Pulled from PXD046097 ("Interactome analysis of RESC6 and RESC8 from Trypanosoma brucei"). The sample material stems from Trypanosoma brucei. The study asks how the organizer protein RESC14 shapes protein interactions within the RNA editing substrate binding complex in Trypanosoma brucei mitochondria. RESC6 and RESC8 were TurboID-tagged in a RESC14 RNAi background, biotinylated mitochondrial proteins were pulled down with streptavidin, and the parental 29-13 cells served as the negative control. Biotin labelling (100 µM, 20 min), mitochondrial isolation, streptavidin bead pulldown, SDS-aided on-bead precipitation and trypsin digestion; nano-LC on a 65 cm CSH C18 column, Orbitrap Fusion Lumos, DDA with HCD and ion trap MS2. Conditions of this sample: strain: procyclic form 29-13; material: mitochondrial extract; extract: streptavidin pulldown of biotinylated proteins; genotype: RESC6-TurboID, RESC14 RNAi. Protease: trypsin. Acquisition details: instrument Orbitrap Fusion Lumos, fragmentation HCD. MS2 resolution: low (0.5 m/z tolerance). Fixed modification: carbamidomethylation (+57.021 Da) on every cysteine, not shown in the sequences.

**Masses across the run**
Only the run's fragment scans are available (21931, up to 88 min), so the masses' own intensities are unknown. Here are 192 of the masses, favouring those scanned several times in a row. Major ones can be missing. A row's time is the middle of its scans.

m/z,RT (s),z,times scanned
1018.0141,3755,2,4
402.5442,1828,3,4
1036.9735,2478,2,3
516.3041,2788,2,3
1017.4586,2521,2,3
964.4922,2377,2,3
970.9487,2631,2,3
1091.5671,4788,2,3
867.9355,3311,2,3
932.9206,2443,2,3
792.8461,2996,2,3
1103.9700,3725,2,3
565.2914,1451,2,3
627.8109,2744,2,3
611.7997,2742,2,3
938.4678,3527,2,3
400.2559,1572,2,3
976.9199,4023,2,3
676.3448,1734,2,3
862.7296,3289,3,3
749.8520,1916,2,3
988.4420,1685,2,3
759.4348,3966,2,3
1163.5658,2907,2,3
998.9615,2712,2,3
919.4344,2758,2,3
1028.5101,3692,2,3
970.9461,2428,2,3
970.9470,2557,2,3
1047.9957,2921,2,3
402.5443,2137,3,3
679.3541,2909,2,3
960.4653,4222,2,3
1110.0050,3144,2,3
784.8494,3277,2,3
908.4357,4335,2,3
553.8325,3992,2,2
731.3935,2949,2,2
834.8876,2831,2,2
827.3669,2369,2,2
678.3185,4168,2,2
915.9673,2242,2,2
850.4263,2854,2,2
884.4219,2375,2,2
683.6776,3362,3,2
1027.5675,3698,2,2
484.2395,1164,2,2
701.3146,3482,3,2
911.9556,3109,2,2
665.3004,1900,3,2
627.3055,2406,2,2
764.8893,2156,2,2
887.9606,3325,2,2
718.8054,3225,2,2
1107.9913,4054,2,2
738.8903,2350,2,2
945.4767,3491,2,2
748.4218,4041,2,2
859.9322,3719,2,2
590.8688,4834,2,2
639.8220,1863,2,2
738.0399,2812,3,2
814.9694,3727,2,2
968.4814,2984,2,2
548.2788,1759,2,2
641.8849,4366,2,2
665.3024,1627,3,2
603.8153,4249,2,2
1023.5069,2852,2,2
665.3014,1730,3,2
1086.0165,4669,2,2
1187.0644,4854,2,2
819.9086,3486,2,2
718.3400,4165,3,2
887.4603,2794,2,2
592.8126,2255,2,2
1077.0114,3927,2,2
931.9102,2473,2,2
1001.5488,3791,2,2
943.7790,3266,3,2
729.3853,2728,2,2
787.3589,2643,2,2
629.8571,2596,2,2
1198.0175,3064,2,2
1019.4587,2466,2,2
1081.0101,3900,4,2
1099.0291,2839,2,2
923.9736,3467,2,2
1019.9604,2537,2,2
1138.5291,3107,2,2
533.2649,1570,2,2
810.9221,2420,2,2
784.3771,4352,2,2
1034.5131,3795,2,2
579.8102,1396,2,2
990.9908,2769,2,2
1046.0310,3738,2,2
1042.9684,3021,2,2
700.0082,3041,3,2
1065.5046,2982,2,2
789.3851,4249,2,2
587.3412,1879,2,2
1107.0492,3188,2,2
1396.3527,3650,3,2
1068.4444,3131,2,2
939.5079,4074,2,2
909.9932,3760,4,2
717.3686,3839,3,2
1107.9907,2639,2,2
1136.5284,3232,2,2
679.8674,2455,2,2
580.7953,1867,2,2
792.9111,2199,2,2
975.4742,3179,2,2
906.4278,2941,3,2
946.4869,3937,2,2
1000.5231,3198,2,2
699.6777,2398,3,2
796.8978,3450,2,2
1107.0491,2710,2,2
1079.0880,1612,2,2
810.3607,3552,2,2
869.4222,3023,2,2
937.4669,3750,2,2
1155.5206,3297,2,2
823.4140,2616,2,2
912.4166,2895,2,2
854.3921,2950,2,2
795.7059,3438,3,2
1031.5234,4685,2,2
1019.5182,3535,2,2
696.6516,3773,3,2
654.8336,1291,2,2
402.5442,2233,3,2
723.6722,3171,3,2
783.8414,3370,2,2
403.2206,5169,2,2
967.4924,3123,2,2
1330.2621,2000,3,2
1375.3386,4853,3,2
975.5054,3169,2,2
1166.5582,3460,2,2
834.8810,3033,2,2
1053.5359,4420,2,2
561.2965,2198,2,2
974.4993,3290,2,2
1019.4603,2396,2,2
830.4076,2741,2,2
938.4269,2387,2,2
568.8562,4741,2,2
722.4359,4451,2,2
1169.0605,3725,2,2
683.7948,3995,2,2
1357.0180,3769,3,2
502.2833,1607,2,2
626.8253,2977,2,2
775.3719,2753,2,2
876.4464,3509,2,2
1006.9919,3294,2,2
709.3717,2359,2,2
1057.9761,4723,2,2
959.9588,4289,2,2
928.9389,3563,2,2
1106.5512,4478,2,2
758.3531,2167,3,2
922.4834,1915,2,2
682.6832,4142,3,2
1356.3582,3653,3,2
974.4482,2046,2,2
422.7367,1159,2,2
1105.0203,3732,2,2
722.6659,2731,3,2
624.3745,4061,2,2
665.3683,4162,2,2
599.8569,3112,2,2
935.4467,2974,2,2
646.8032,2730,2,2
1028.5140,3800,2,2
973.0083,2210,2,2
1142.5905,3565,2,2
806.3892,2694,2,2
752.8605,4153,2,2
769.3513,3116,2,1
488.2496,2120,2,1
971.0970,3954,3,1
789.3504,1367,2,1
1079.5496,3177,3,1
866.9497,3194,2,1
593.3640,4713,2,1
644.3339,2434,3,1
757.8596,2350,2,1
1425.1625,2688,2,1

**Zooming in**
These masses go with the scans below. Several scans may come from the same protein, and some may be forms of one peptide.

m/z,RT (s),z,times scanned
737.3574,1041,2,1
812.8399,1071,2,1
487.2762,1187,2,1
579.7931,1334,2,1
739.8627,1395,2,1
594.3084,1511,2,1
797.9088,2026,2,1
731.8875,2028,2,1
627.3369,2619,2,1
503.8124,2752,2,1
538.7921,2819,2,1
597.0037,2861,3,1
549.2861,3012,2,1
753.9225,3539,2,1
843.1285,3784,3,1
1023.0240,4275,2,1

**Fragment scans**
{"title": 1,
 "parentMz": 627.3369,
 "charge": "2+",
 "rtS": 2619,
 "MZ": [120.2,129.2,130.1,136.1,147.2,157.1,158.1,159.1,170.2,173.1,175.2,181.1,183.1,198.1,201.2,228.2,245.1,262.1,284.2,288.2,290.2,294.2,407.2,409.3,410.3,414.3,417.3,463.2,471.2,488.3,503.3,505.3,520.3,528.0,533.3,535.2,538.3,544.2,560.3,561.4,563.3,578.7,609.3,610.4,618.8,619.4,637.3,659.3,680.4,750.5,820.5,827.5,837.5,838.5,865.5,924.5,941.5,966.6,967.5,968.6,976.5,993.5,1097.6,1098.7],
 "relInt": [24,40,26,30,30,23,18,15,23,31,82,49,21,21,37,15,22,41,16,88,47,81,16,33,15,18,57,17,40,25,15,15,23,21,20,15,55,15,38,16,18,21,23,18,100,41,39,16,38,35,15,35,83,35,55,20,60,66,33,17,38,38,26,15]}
Proposed peptides:
1. RALFYADELR (confidence 99%)
Assignments: 120.2 is imm F, 129.2 is a1, 136.1 is imm Y, 157.1 is y1-H2O, 175.2 is y1, 228.2 is b2, 288.2 is y2, 417.3 is y3, 488.3 is b4, 820.5 is b7-NH3, 837.5 is b7, 838.5 is b7 M+1, 966.6 is b8, 967.5 is b8 M+1, 1097.6 is y9, 1098.7 is y9 M+1

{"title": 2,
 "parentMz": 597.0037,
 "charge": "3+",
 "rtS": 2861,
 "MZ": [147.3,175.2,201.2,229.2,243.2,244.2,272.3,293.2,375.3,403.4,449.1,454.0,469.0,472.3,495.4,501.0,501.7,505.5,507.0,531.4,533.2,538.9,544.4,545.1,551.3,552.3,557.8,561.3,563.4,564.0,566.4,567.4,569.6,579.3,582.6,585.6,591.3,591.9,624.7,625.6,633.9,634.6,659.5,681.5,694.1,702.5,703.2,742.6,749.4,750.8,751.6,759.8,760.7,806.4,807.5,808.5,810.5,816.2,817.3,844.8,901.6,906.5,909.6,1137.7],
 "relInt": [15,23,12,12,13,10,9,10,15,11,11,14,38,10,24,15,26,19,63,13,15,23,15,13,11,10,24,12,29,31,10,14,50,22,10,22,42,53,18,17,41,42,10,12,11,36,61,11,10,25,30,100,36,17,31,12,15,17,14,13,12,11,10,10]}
Proposed peptides:
1. TGINHEKLFAFLSRR (confidence 99%)
Assignments: 175.2 is y1, 272.3 is b3, 375.3 is y6 2+, 449.1 is y7 2+, 469.0 is y11 3+, 505.5 is y8 2+, 507.0 is y12 3+, 531.4 is y4, 544.4 is y13 3+, 563.4 is y14 3+, 569.6 is y9 2+, 591.3 is precursor-H2O 3+, 633.9 is y10 2+, 702.5 is y11 2+, 749.4 is y6, 759.8 is y12 2+, 816.2 is y13 2+, 844.8 is y14 2+, 1137.7 is y9

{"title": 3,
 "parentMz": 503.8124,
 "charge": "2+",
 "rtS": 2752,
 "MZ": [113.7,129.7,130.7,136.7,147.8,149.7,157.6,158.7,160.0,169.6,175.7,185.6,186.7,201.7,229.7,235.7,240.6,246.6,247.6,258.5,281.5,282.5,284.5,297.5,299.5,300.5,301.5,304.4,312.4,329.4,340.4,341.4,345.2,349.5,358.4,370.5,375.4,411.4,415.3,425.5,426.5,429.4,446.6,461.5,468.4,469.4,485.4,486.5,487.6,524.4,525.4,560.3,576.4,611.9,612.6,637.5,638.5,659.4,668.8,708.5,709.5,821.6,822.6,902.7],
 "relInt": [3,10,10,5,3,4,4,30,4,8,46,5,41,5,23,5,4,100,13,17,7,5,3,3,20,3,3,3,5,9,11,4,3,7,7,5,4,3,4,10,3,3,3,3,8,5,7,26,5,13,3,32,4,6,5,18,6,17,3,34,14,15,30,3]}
Proposed peptides:
1. NALALVLHR (confidence 90%)
Assignments: 411.4 is y7 2+, 425.5 is y3, 426.5 is y3 M+1, 524.4 is y4, 525.4 is y4 M+1, 637.5 is y5, 638.5 is y5 M+1, 708.5 is y6, 709.5 is y6 M+1, 821.6 is y7

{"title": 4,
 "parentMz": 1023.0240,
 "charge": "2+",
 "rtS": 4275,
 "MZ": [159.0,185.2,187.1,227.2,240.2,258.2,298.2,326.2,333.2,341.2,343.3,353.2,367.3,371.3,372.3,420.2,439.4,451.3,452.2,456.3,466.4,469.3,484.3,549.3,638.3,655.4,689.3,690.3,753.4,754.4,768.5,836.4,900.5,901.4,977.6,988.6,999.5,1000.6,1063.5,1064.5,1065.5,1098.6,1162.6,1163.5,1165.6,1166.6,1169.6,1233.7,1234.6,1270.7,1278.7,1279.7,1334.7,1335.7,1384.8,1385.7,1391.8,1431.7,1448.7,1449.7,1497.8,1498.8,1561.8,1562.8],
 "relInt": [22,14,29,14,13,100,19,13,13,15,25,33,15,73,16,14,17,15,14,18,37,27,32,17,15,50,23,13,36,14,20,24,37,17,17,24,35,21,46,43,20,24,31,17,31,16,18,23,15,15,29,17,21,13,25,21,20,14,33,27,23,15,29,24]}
Proposed peptides:
1. SVALLLNTAVYFGM[Oxidation]ESDAK (confidence 99%)
Assignments: 159.0 is a2, 187.1 is b2, 240.2 is b3-H2O, 258.2 is b3, 333.2 is y3, 343.3 is a4, 353.2 is b4-H2O, 371.3 is b4, 372.3 is b4 M+1, 420.2 is y4, 456.3 is a5, 466.4 is b5-H2O, 484.3 is b5, 549.3 is y5, 753.4 is y7, 754.4 is y7 M+1, 900.5 is y8, 901.4 is y8 M+1, 1063.5 is y9, 1162.6 is y10, 1163.5 is y10 M+1, 1233.7 is y11, 1234.6 is y11 M+1, 1334.7 is y12, 1335.7 is y12 M+1, 1431.7 is y13-NH3, 1448.7 is y13, 1449.7 is y13 M+1, 1561.8 is y14, 1562.8 is y14 M+1

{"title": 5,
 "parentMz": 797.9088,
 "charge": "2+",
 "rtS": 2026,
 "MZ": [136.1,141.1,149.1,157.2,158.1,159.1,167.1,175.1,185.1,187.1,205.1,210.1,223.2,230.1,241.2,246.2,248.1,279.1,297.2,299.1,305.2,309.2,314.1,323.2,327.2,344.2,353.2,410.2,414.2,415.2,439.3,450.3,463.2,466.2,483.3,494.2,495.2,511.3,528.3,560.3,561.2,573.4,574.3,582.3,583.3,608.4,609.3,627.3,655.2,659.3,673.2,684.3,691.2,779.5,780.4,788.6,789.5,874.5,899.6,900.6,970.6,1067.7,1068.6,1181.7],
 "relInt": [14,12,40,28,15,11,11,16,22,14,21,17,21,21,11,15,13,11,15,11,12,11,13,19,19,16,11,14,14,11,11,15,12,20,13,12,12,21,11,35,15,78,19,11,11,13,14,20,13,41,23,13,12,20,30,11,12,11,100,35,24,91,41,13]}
Proposed peptides:
1. ALNDNPAPTQPDLTK (confidence 99%)
Assignments: 157.2 is a2, 185.1 is b2, 248.1 is y2, 299.1 is b3, 414.2 is b4, 450.3 is y8 2+, 511.3 is b5-NH3, 528.3 is b5, 573.4 is y5, 574.3 is y5 M+1, 608.4 is b6-NH3, 899.6 is y8, 900.6 is y8 M+1, 970.6 is y9, 1067.7 is y10, 1068.6 is y10 M+1, 1181.7 is y11

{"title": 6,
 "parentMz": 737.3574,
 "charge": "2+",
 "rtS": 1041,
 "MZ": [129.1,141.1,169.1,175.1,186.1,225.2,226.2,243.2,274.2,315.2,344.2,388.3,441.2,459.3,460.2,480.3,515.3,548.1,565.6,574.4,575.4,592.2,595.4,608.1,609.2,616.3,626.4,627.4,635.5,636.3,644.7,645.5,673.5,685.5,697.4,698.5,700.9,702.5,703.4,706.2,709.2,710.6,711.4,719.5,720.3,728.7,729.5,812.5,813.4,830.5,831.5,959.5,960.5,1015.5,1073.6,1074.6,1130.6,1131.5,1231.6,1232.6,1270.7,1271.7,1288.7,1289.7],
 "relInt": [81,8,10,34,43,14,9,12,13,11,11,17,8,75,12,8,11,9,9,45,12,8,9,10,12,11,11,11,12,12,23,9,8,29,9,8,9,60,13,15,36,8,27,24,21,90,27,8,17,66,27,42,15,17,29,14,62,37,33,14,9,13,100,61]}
Proposed peptides:
1. GKGTGNEQQDANVR (confidence 99%)
Assignments: 169.1 is b2-NH3, 175.1 is y1, 186.1 is b2, 225.2 is b3-H2O, 243.2 is b3, 274.2 is y2, 344.2 is b4, 388.3 is y3, 459.3 is y4, 460.2 is y4 M+1, 480.3 is y8 2+, 515.3 is b6, 574.4 is y5, 575.4 is y5 M+1, 616.3 is y11 2+ or a7, 626.4 is b7-H2O, 627.4 is b7-NH3, 702.5 is y6, 703.4 is y6 M+1, 709.2 is y13 2+, 728.7 is precursor-H2O 2+, 812.5 is y7-H2O, 813.4 is y7-NH3, 830.5 is y7, 831.5 is y7 M+1, 959.5 is y8, 960.5 is y8 M+1, 1015.5 is b10, 1073.6 is y9, 1074.6 is y9 M+1, 1130.6 is y10, 1131.5 is y10 M+1, 1231.6 is y11, 1232.6 is y11 M+1, 1270.7 is y12-H2O, 1271.7 is y12-NH3 or a13, 1288.7 is y12, 1289.7 is y12 M+1

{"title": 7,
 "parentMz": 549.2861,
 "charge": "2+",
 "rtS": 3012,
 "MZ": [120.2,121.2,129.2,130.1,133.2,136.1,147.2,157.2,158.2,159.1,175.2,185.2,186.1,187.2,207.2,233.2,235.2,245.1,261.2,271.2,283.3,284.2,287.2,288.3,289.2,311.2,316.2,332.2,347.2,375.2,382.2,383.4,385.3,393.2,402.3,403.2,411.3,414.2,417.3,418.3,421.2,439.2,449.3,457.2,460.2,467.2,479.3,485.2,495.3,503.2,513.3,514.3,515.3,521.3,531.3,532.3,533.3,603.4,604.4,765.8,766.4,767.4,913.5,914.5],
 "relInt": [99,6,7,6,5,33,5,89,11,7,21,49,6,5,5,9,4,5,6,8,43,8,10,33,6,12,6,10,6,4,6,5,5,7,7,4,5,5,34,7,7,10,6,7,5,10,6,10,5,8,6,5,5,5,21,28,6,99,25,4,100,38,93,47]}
Relative to scan 1, this peptide measures about 156.10 Da lighter. The peaks in common include scan 1's y1, y2 and y3. Moved by the same mass: that scan's b4 to 332.2 (b3 here).
Proposed peptides:
1. ALFYADELR (confidence 99%)
Assignments: 120.2 is imm F, 136.1 is imm Y, 157.2 is a2, 175.2 is y1, 185.2 is b2, 271.2 is y2-NH3, 288.3 is y2, 332.2 is b3, 417.3 is y3, 418.3 is y3 M+1, 467.2 is a4, 495.3 is b4, 515.3 is y4-NH3, 532.3 is y4, 533.3 is y4 M+1, 603.4 is y5, 604.4 is y5 M+1, 766.4 is y6, 767.4 is y6 M+1, 913.5 is y7, 914.5 is y7 M+1

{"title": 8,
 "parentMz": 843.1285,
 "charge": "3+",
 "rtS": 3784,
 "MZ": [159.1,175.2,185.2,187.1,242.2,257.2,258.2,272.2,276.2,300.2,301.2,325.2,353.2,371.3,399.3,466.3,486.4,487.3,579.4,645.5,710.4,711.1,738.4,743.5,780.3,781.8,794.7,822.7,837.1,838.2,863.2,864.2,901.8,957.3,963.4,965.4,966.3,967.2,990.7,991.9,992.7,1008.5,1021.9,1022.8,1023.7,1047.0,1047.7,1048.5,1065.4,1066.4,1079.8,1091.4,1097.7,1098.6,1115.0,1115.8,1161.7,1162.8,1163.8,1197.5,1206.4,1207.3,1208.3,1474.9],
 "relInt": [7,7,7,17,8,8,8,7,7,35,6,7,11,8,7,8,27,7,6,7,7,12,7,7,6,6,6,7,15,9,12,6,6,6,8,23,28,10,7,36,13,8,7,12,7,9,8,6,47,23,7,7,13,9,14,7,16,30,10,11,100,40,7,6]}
Proposed peptides:
1. GELVFGSLHLFYRPQTPVPLEK (confidence 99%)
Assignments: 159.1 is a2, 187.1 is b2, 272.2 is a3, 276.2 is y2, 300.2 is b3, 399.3 is b4, 486.4 is y4, 487.3 is y4 M+1, 837.1 is precursor-H2O 3+, 863.2 is y14 2+, 990.7 is y9-H2O, 991.9 is y17 2+, 1008.5 is y9, 1021.9 is b18 2+, 1065.4 is y18 2+, 1115.0 is y19 2+, 1474.9 is y12

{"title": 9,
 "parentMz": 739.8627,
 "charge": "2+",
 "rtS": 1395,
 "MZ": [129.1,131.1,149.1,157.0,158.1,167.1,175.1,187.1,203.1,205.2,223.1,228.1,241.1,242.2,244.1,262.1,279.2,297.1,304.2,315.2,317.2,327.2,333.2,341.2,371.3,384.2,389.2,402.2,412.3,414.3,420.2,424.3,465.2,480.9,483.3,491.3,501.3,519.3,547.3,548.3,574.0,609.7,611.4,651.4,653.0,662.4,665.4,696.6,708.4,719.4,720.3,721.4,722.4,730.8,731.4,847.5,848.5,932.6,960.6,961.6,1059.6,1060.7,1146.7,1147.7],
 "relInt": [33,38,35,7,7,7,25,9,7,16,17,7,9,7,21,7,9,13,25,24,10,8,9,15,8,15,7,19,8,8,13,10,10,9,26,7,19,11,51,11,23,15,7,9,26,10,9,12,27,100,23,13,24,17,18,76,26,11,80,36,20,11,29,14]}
Proposed peptides:
1. SSSASVLKGDGGEER (confidence 99%)
Assignments: 157.0 is b2-H2O, 175.1 is b2 or y1, 244.1 is b3-H2O, 262.1 is b3, 304.2 is y2, 315.2 is b4-H2O, 333.2 is b4, 402.2 is b5-H2O, 420.2 is b5, 424.3 is y8 2+, 480.9 is y9 2+, 491.3 is a6, 501.3 is b6-H2O, 519.3 is b6, 547.3 is y5, 548.3 is y5 M+1, 574.0 is y11 2+, 609.7 is y12 2+, 653.0 is y13 2+ or b14 2+, 662.4 is y6, 696.6 is y14 2+, 719.4 is y7, 720.3 is y7 M+1, 730.8 is precursor-H2O 2+, 847.5 is y8, 848.5 is y8 M+1, 932.6 is b10, 960.6 is y9, 961.6 is y9 M+1, 1059.6 is y10, 1060.7 is y10 M+1, 1146.7 is y11, 1147.7 is y11 M+1

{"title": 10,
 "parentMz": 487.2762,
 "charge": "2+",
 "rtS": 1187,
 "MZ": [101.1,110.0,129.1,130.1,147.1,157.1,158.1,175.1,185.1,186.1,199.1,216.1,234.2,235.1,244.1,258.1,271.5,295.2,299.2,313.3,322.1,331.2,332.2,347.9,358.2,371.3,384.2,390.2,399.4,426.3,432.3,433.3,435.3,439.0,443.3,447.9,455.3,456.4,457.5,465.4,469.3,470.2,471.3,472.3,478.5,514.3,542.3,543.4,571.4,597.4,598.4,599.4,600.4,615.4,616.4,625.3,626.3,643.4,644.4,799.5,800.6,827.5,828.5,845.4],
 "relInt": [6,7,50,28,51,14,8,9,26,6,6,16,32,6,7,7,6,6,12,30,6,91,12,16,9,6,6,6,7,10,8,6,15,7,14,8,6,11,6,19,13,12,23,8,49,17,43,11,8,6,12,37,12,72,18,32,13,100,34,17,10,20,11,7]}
Proposed peptides:
1. RGSGIATPSK (confidence 99%)
Assignments: 129.1 is a1, 147.1 is y1, 216.1 is y2-H2O, 234.2 is y2, 313.3 is y3-H2O or b7-H2O 2+, 331.2 is y3, 358.2 is b4, 432.3 is y4, 443.3 is a5, 471.3 is b5, 472.3 is b5 M+1, 478.5 is precursor-H2O 2+, 514.3 is a6, 542.3 is b6, 543.4 is b6 M+1, 599.4 is y6-NH3, 600.4 is y6-NH3 M+1, 616.4 is y6, 625.3 is b7-H2O, 643.4 is b7, 644.4 is b7 M+1, 799.5 is y9-H2O or a9, 827.5 is b9, 828.5 is b9 M+1

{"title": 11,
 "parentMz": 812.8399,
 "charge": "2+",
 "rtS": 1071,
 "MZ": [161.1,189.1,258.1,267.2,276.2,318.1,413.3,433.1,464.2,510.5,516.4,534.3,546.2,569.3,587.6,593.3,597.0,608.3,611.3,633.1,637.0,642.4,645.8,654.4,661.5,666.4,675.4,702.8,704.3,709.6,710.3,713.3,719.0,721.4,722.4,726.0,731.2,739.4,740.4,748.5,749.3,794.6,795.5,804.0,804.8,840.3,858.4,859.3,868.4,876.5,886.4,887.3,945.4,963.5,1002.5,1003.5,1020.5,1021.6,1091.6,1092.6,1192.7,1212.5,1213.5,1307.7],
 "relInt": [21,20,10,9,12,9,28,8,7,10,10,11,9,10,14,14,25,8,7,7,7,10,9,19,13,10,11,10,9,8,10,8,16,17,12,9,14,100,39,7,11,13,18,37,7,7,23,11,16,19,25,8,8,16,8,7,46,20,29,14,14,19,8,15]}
Proposed peptides:
1. GMEDTAGSHPNDHEK (confidence 99%)
Assignments: 161.1 is a2, 189.1 is b2, 276.2 is y2, 318.1 is b3, 413.3 is y3, 433.1 is b4, 534.3 is b5, 546.2 is y10 2+, 597.0 is y11 2+, 642.4 is y5, 654.4 is y12 2+, 675.4 is b13 2+, 719.0 is y13 2+, 721.4 is y6-H2O, 739.4 is y6, 740.4 is y6 M+1, 749.3 is b8, 804.0 is precursor-H2O 2+, 858.4 is y7-H2O or a9, 868.4 is b9-H2O, 876.5 is y7, 886.4 is b9, 887.3 is b9 M+1, 945.4 is y8-H2O, 963.5 is y8, 1002.5 is y9-H2O, 1020.5 is y9, 1021.6 is y9 M+1, 1091.6 is y10, 1092.6 is y10 M+1, 1192.7 is y11, 1212.5 is b12, 1213.5 is b12 M+1, 1307.7 is y12

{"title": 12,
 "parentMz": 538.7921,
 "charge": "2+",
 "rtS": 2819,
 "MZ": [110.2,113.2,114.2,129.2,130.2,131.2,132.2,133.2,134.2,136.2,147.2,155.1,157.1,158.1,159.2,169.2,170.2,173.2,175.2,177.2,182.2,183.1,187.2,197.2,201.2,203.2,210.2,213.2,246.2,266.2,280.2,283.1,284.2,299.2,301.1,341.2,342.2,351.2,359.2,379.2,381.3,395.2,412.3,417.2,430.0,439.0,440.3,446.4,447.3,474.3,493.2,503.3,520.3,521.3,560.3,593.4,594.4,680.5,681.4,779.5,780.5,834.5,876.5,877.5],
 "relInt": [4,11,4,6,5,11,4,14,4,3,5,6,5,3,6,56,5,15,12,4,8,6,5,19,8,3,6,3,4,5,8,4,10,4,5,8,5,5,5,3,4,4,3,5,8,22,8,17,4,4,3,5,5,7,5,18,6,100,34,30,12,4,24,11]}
Proposed peptides:
1. EAPVSFSLAR (confidence 99%)
Assignments: 157.1 is y1-H2O, 173.2 is a2, 175.2 is y1, 201.2 is b2, 246.2 is y2, 280.2 is b3-H2O, 359.2 is y3, 379.2 is b4-H2O, 439.0 is y8 2+, 446.4 is y4, 447.3 is y4 M+1, 474.3 is y9 2+, 593.4 is y5, 594.4 is y5 M+1, 680.5 is y6, 681.4 is y6 M+1, 779.5 is y7, 780.5 is y7 M+1, 876.5 is y8, 877.5 is y8 M+1

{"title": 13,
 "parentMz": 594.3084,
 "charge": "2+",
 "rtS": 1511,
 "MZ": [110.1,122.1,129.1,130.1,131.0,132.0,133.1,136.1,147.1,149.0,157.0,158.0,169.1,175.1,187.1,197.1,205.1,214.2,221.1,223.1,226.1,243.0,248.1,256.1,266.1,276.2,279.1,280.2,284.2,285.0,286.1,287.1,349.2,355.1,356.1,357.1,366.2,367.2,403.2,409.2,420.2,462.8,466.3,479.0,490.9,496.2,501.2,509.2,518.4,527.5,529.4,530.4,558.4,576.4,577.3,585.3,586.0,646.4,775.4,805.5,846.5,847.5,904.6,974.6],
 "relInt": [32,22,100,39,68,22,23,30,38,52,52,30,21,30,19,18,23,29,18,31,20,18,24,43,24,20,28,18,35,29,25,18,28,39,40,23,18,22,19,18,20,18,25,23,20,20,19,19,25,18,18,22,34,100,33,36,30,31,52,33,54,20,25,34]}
Proposed peptides:
1. VNQAEQEITR (confidence 95%)
Assignments: 175.1 is y1, 197.1 is b2-NH3, 214.2 is b2, 276.2 is y2, 518.4 is y4, 585.3 is precursor-H2O 2+, 646.4 is y5, 775.4 is y6, 846.5 is y7, 847.5 is y7 M+1, 974.6 is y8

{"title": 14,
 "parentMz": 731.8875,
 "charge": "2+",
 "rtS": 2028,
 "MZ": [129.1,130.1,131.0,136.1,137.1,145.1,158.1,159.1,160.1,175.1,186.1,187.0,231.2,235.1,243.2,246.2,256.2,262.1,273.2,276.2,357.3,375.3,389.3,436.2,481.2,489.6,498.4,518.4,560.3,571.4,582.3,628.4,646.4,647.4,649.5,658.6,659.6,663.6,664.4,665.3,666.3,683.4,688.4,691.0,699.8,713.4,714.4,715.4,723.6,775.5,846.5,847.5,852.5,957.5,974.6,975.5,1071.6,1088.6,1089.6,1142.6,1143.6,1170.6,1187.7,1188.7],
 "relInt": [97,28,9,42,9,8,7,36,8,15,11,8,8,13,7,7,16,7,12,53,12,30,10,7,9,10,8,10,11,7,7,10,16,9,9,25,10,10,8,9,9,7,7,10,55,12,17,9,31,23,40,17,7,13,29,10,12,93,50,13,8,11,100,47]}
Against scan 13, the neutral mass is about 275.16 Da heavier. Shared peaks include that scan's y1, y4, y5, y6, y7 and y8.
Proposed peptides:
1. FKVNQAEQEITR (confidence 99%)
Assignments: 158.1 is y1-NH3, 175.1 is y1, 276.2 is y2 or b2, 357.3 is b3-H2O, 375.3 is b3, 389.3 is y3, 518.4 is y4, 628.4 is y5-H2O, 646.4 is y5, 649.5 is y11-H2O 2+, 658.6 is y11 2+, 688.4 is b6, 775.5 is y6, 846.5 is y7, 847.5 is y7 M+1, 957.5 is y8-NH3, 974.6 is y8, 975.5 is y8 M+1, 1071.6 is y9-NH3, 1088.6 is y9, 1089.6 is y9 M+1, 1170.6 is b10-NH3 or y10-NH3, 1187.7 is y10, 1188.7 is y10 M+1

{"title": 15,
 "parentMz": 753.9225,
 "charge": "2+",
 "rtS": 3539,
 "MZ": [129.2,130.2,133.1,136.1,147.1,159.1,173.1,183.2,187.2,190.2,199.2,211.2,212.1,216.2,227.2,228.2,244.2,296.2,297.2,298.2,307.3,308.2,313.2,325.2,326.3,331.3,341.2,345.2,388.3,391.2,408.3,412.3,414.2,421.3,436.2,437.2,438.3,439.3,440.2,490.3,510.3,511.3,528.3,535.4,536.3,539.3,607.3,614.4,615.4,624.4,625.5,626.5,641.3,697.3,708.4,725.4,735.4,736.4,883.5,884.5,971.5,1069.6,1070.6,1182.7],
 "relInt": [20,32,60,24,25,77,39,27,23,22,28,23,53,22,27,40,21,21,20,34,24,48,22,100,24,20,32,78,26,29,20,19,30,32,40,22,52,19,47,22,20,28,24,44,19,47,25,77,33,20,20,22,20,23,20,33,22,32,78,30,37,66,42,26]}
Proposed peptides:
1. NPLLWPENVVPTK (confidence 95%)
Assignments: 129.2 is y1-H2O, 147.1 is y1, 159.1 is imm W, 212.1 is b2, 307.3 is b3-H2O, 308.2 is b3-NH3, 325.2 is b3, 345.2 is y3, 421.3 is b4-NH3, 438.3 is b4, 439.3 is b4 M+1, 535.4 is y9 2+, 607.3 is b5-NH3, 624.4 is b5, 883.5 is y8, 884.5 is y8 M+1, 1069.6 is y9, 1070.6 is y9 M+1, 1182.7 is y10

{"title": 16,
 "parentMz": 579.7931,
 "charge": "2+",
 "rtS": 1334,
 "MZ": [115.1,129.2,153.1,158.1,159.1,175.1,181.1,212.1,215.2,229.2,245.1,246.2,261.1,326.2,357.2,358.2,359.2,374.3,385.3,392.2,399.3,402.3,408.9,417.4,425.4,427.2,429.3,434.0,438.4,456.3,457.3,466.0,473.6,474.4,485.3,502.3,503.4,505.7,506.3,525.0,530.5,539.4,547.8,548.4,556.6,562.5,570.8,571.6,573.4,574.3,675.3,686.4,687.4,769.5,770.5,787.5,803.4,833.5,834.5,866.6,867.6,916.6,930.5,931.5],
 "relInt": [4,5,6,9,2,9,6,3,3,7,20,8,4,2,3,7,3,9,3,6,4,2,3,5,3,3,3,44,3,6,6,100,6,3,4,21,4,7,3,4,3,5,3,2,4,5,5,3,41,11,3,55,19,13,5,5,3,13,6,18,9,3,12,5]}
Proposed peptides:
1. GGNPM[Oxidation]LAQQAR (confidence 90%)
Assignments: 115.1 is b2, 158.1 is y1-NH3, 175.1 is y1, 212.1 is b3-NH3, 246.2 is y2, 326.2 is b4, 374.3 is y3, 466.0 is y8 2+, 485.3 is y4-NH3, 502.3 is y4, 503.4 is y4 M+1, 573.4 is y5, 574.3 is y5 M+1, 686.4 is y6, 687.4 is y6 M+1, 833.5 is y7, 834.5 is y7 M+1, 930.5 is y8, 931.5 is y8 M+1

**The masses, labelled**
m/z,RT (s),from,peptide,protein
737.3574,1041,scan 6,GKGTGNEQQDANVR,Tb08.5H5.720
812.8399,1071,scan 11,GMEDTAGSHPNDHEK,Tb08.5H5.720
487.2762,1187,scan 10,RGSGIATPSK,Tb08.5H5.720
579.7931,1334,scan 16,GGNPM[Oxidation]LAQQAR,Tb05.26K5.120
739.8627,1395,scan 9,SSSASVLKGDGGEER,Tb08.5H5.720
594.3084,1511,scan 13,VNQAEQEITR,Tb08.5H5.720
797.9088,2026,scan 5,ALNDNPAPTQPDLTK,G domain-containing protein (Q38DB9)
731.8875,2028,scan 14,FKVNQAEQEITR,Tb08.5H5.720
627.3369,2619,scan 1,RALFYADELR,Tb08.5H5.720
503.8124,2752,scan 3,NALALVLHR,Tb08.5H5.720
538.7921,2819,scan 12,EAPVSFSLAR,Tb08.5H5.720
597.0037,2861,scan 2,TGINHEKLFAFLSRR,Tb05.26K5.120
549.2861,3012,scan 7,ALFYADELR,Tb08.5H5.720
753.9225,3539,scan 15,NPLLWPENVVPTK,G domain-containing protein (Q38DB9)
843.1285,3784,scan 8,GELVFGSLHLFYRPQTPVPLEK,Tb08.5H5.720
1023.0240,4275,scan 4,SVALLLNTAVYFGM[Oxidation]ESDAK,Tb05.26K5.120

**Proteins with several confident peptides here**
- Scans 1, 3, 6, 7, 8, 9, 10, 11, 12, 13 and 14: 11 peptides of Uncharacterized protein (Tb08.5H5.720, Q57UI2). These scans cover residues 1829-1850, 1898-1912, 2168-2181, 2245-2254, 2271-2280, 2490-2498, 2524-2533, 2601-2612 and 2683-2697 of its 2880 residues.
- Scans 2, 4 and 16: 3 peptides of RNA-editing substrate-binding complex 6 protein domain-containing protein (Tb05.26K5.120, Q57ZX7). These scans cover residues 81-91, 108-126 and 195-209 of its 516 residues.
- Scans 5 and 15: 2 peptides of G domain-containing protein (Tb09.211.3900, Q38DB9). These scans cover residues 439-451 and 563-577 of its 634 residues.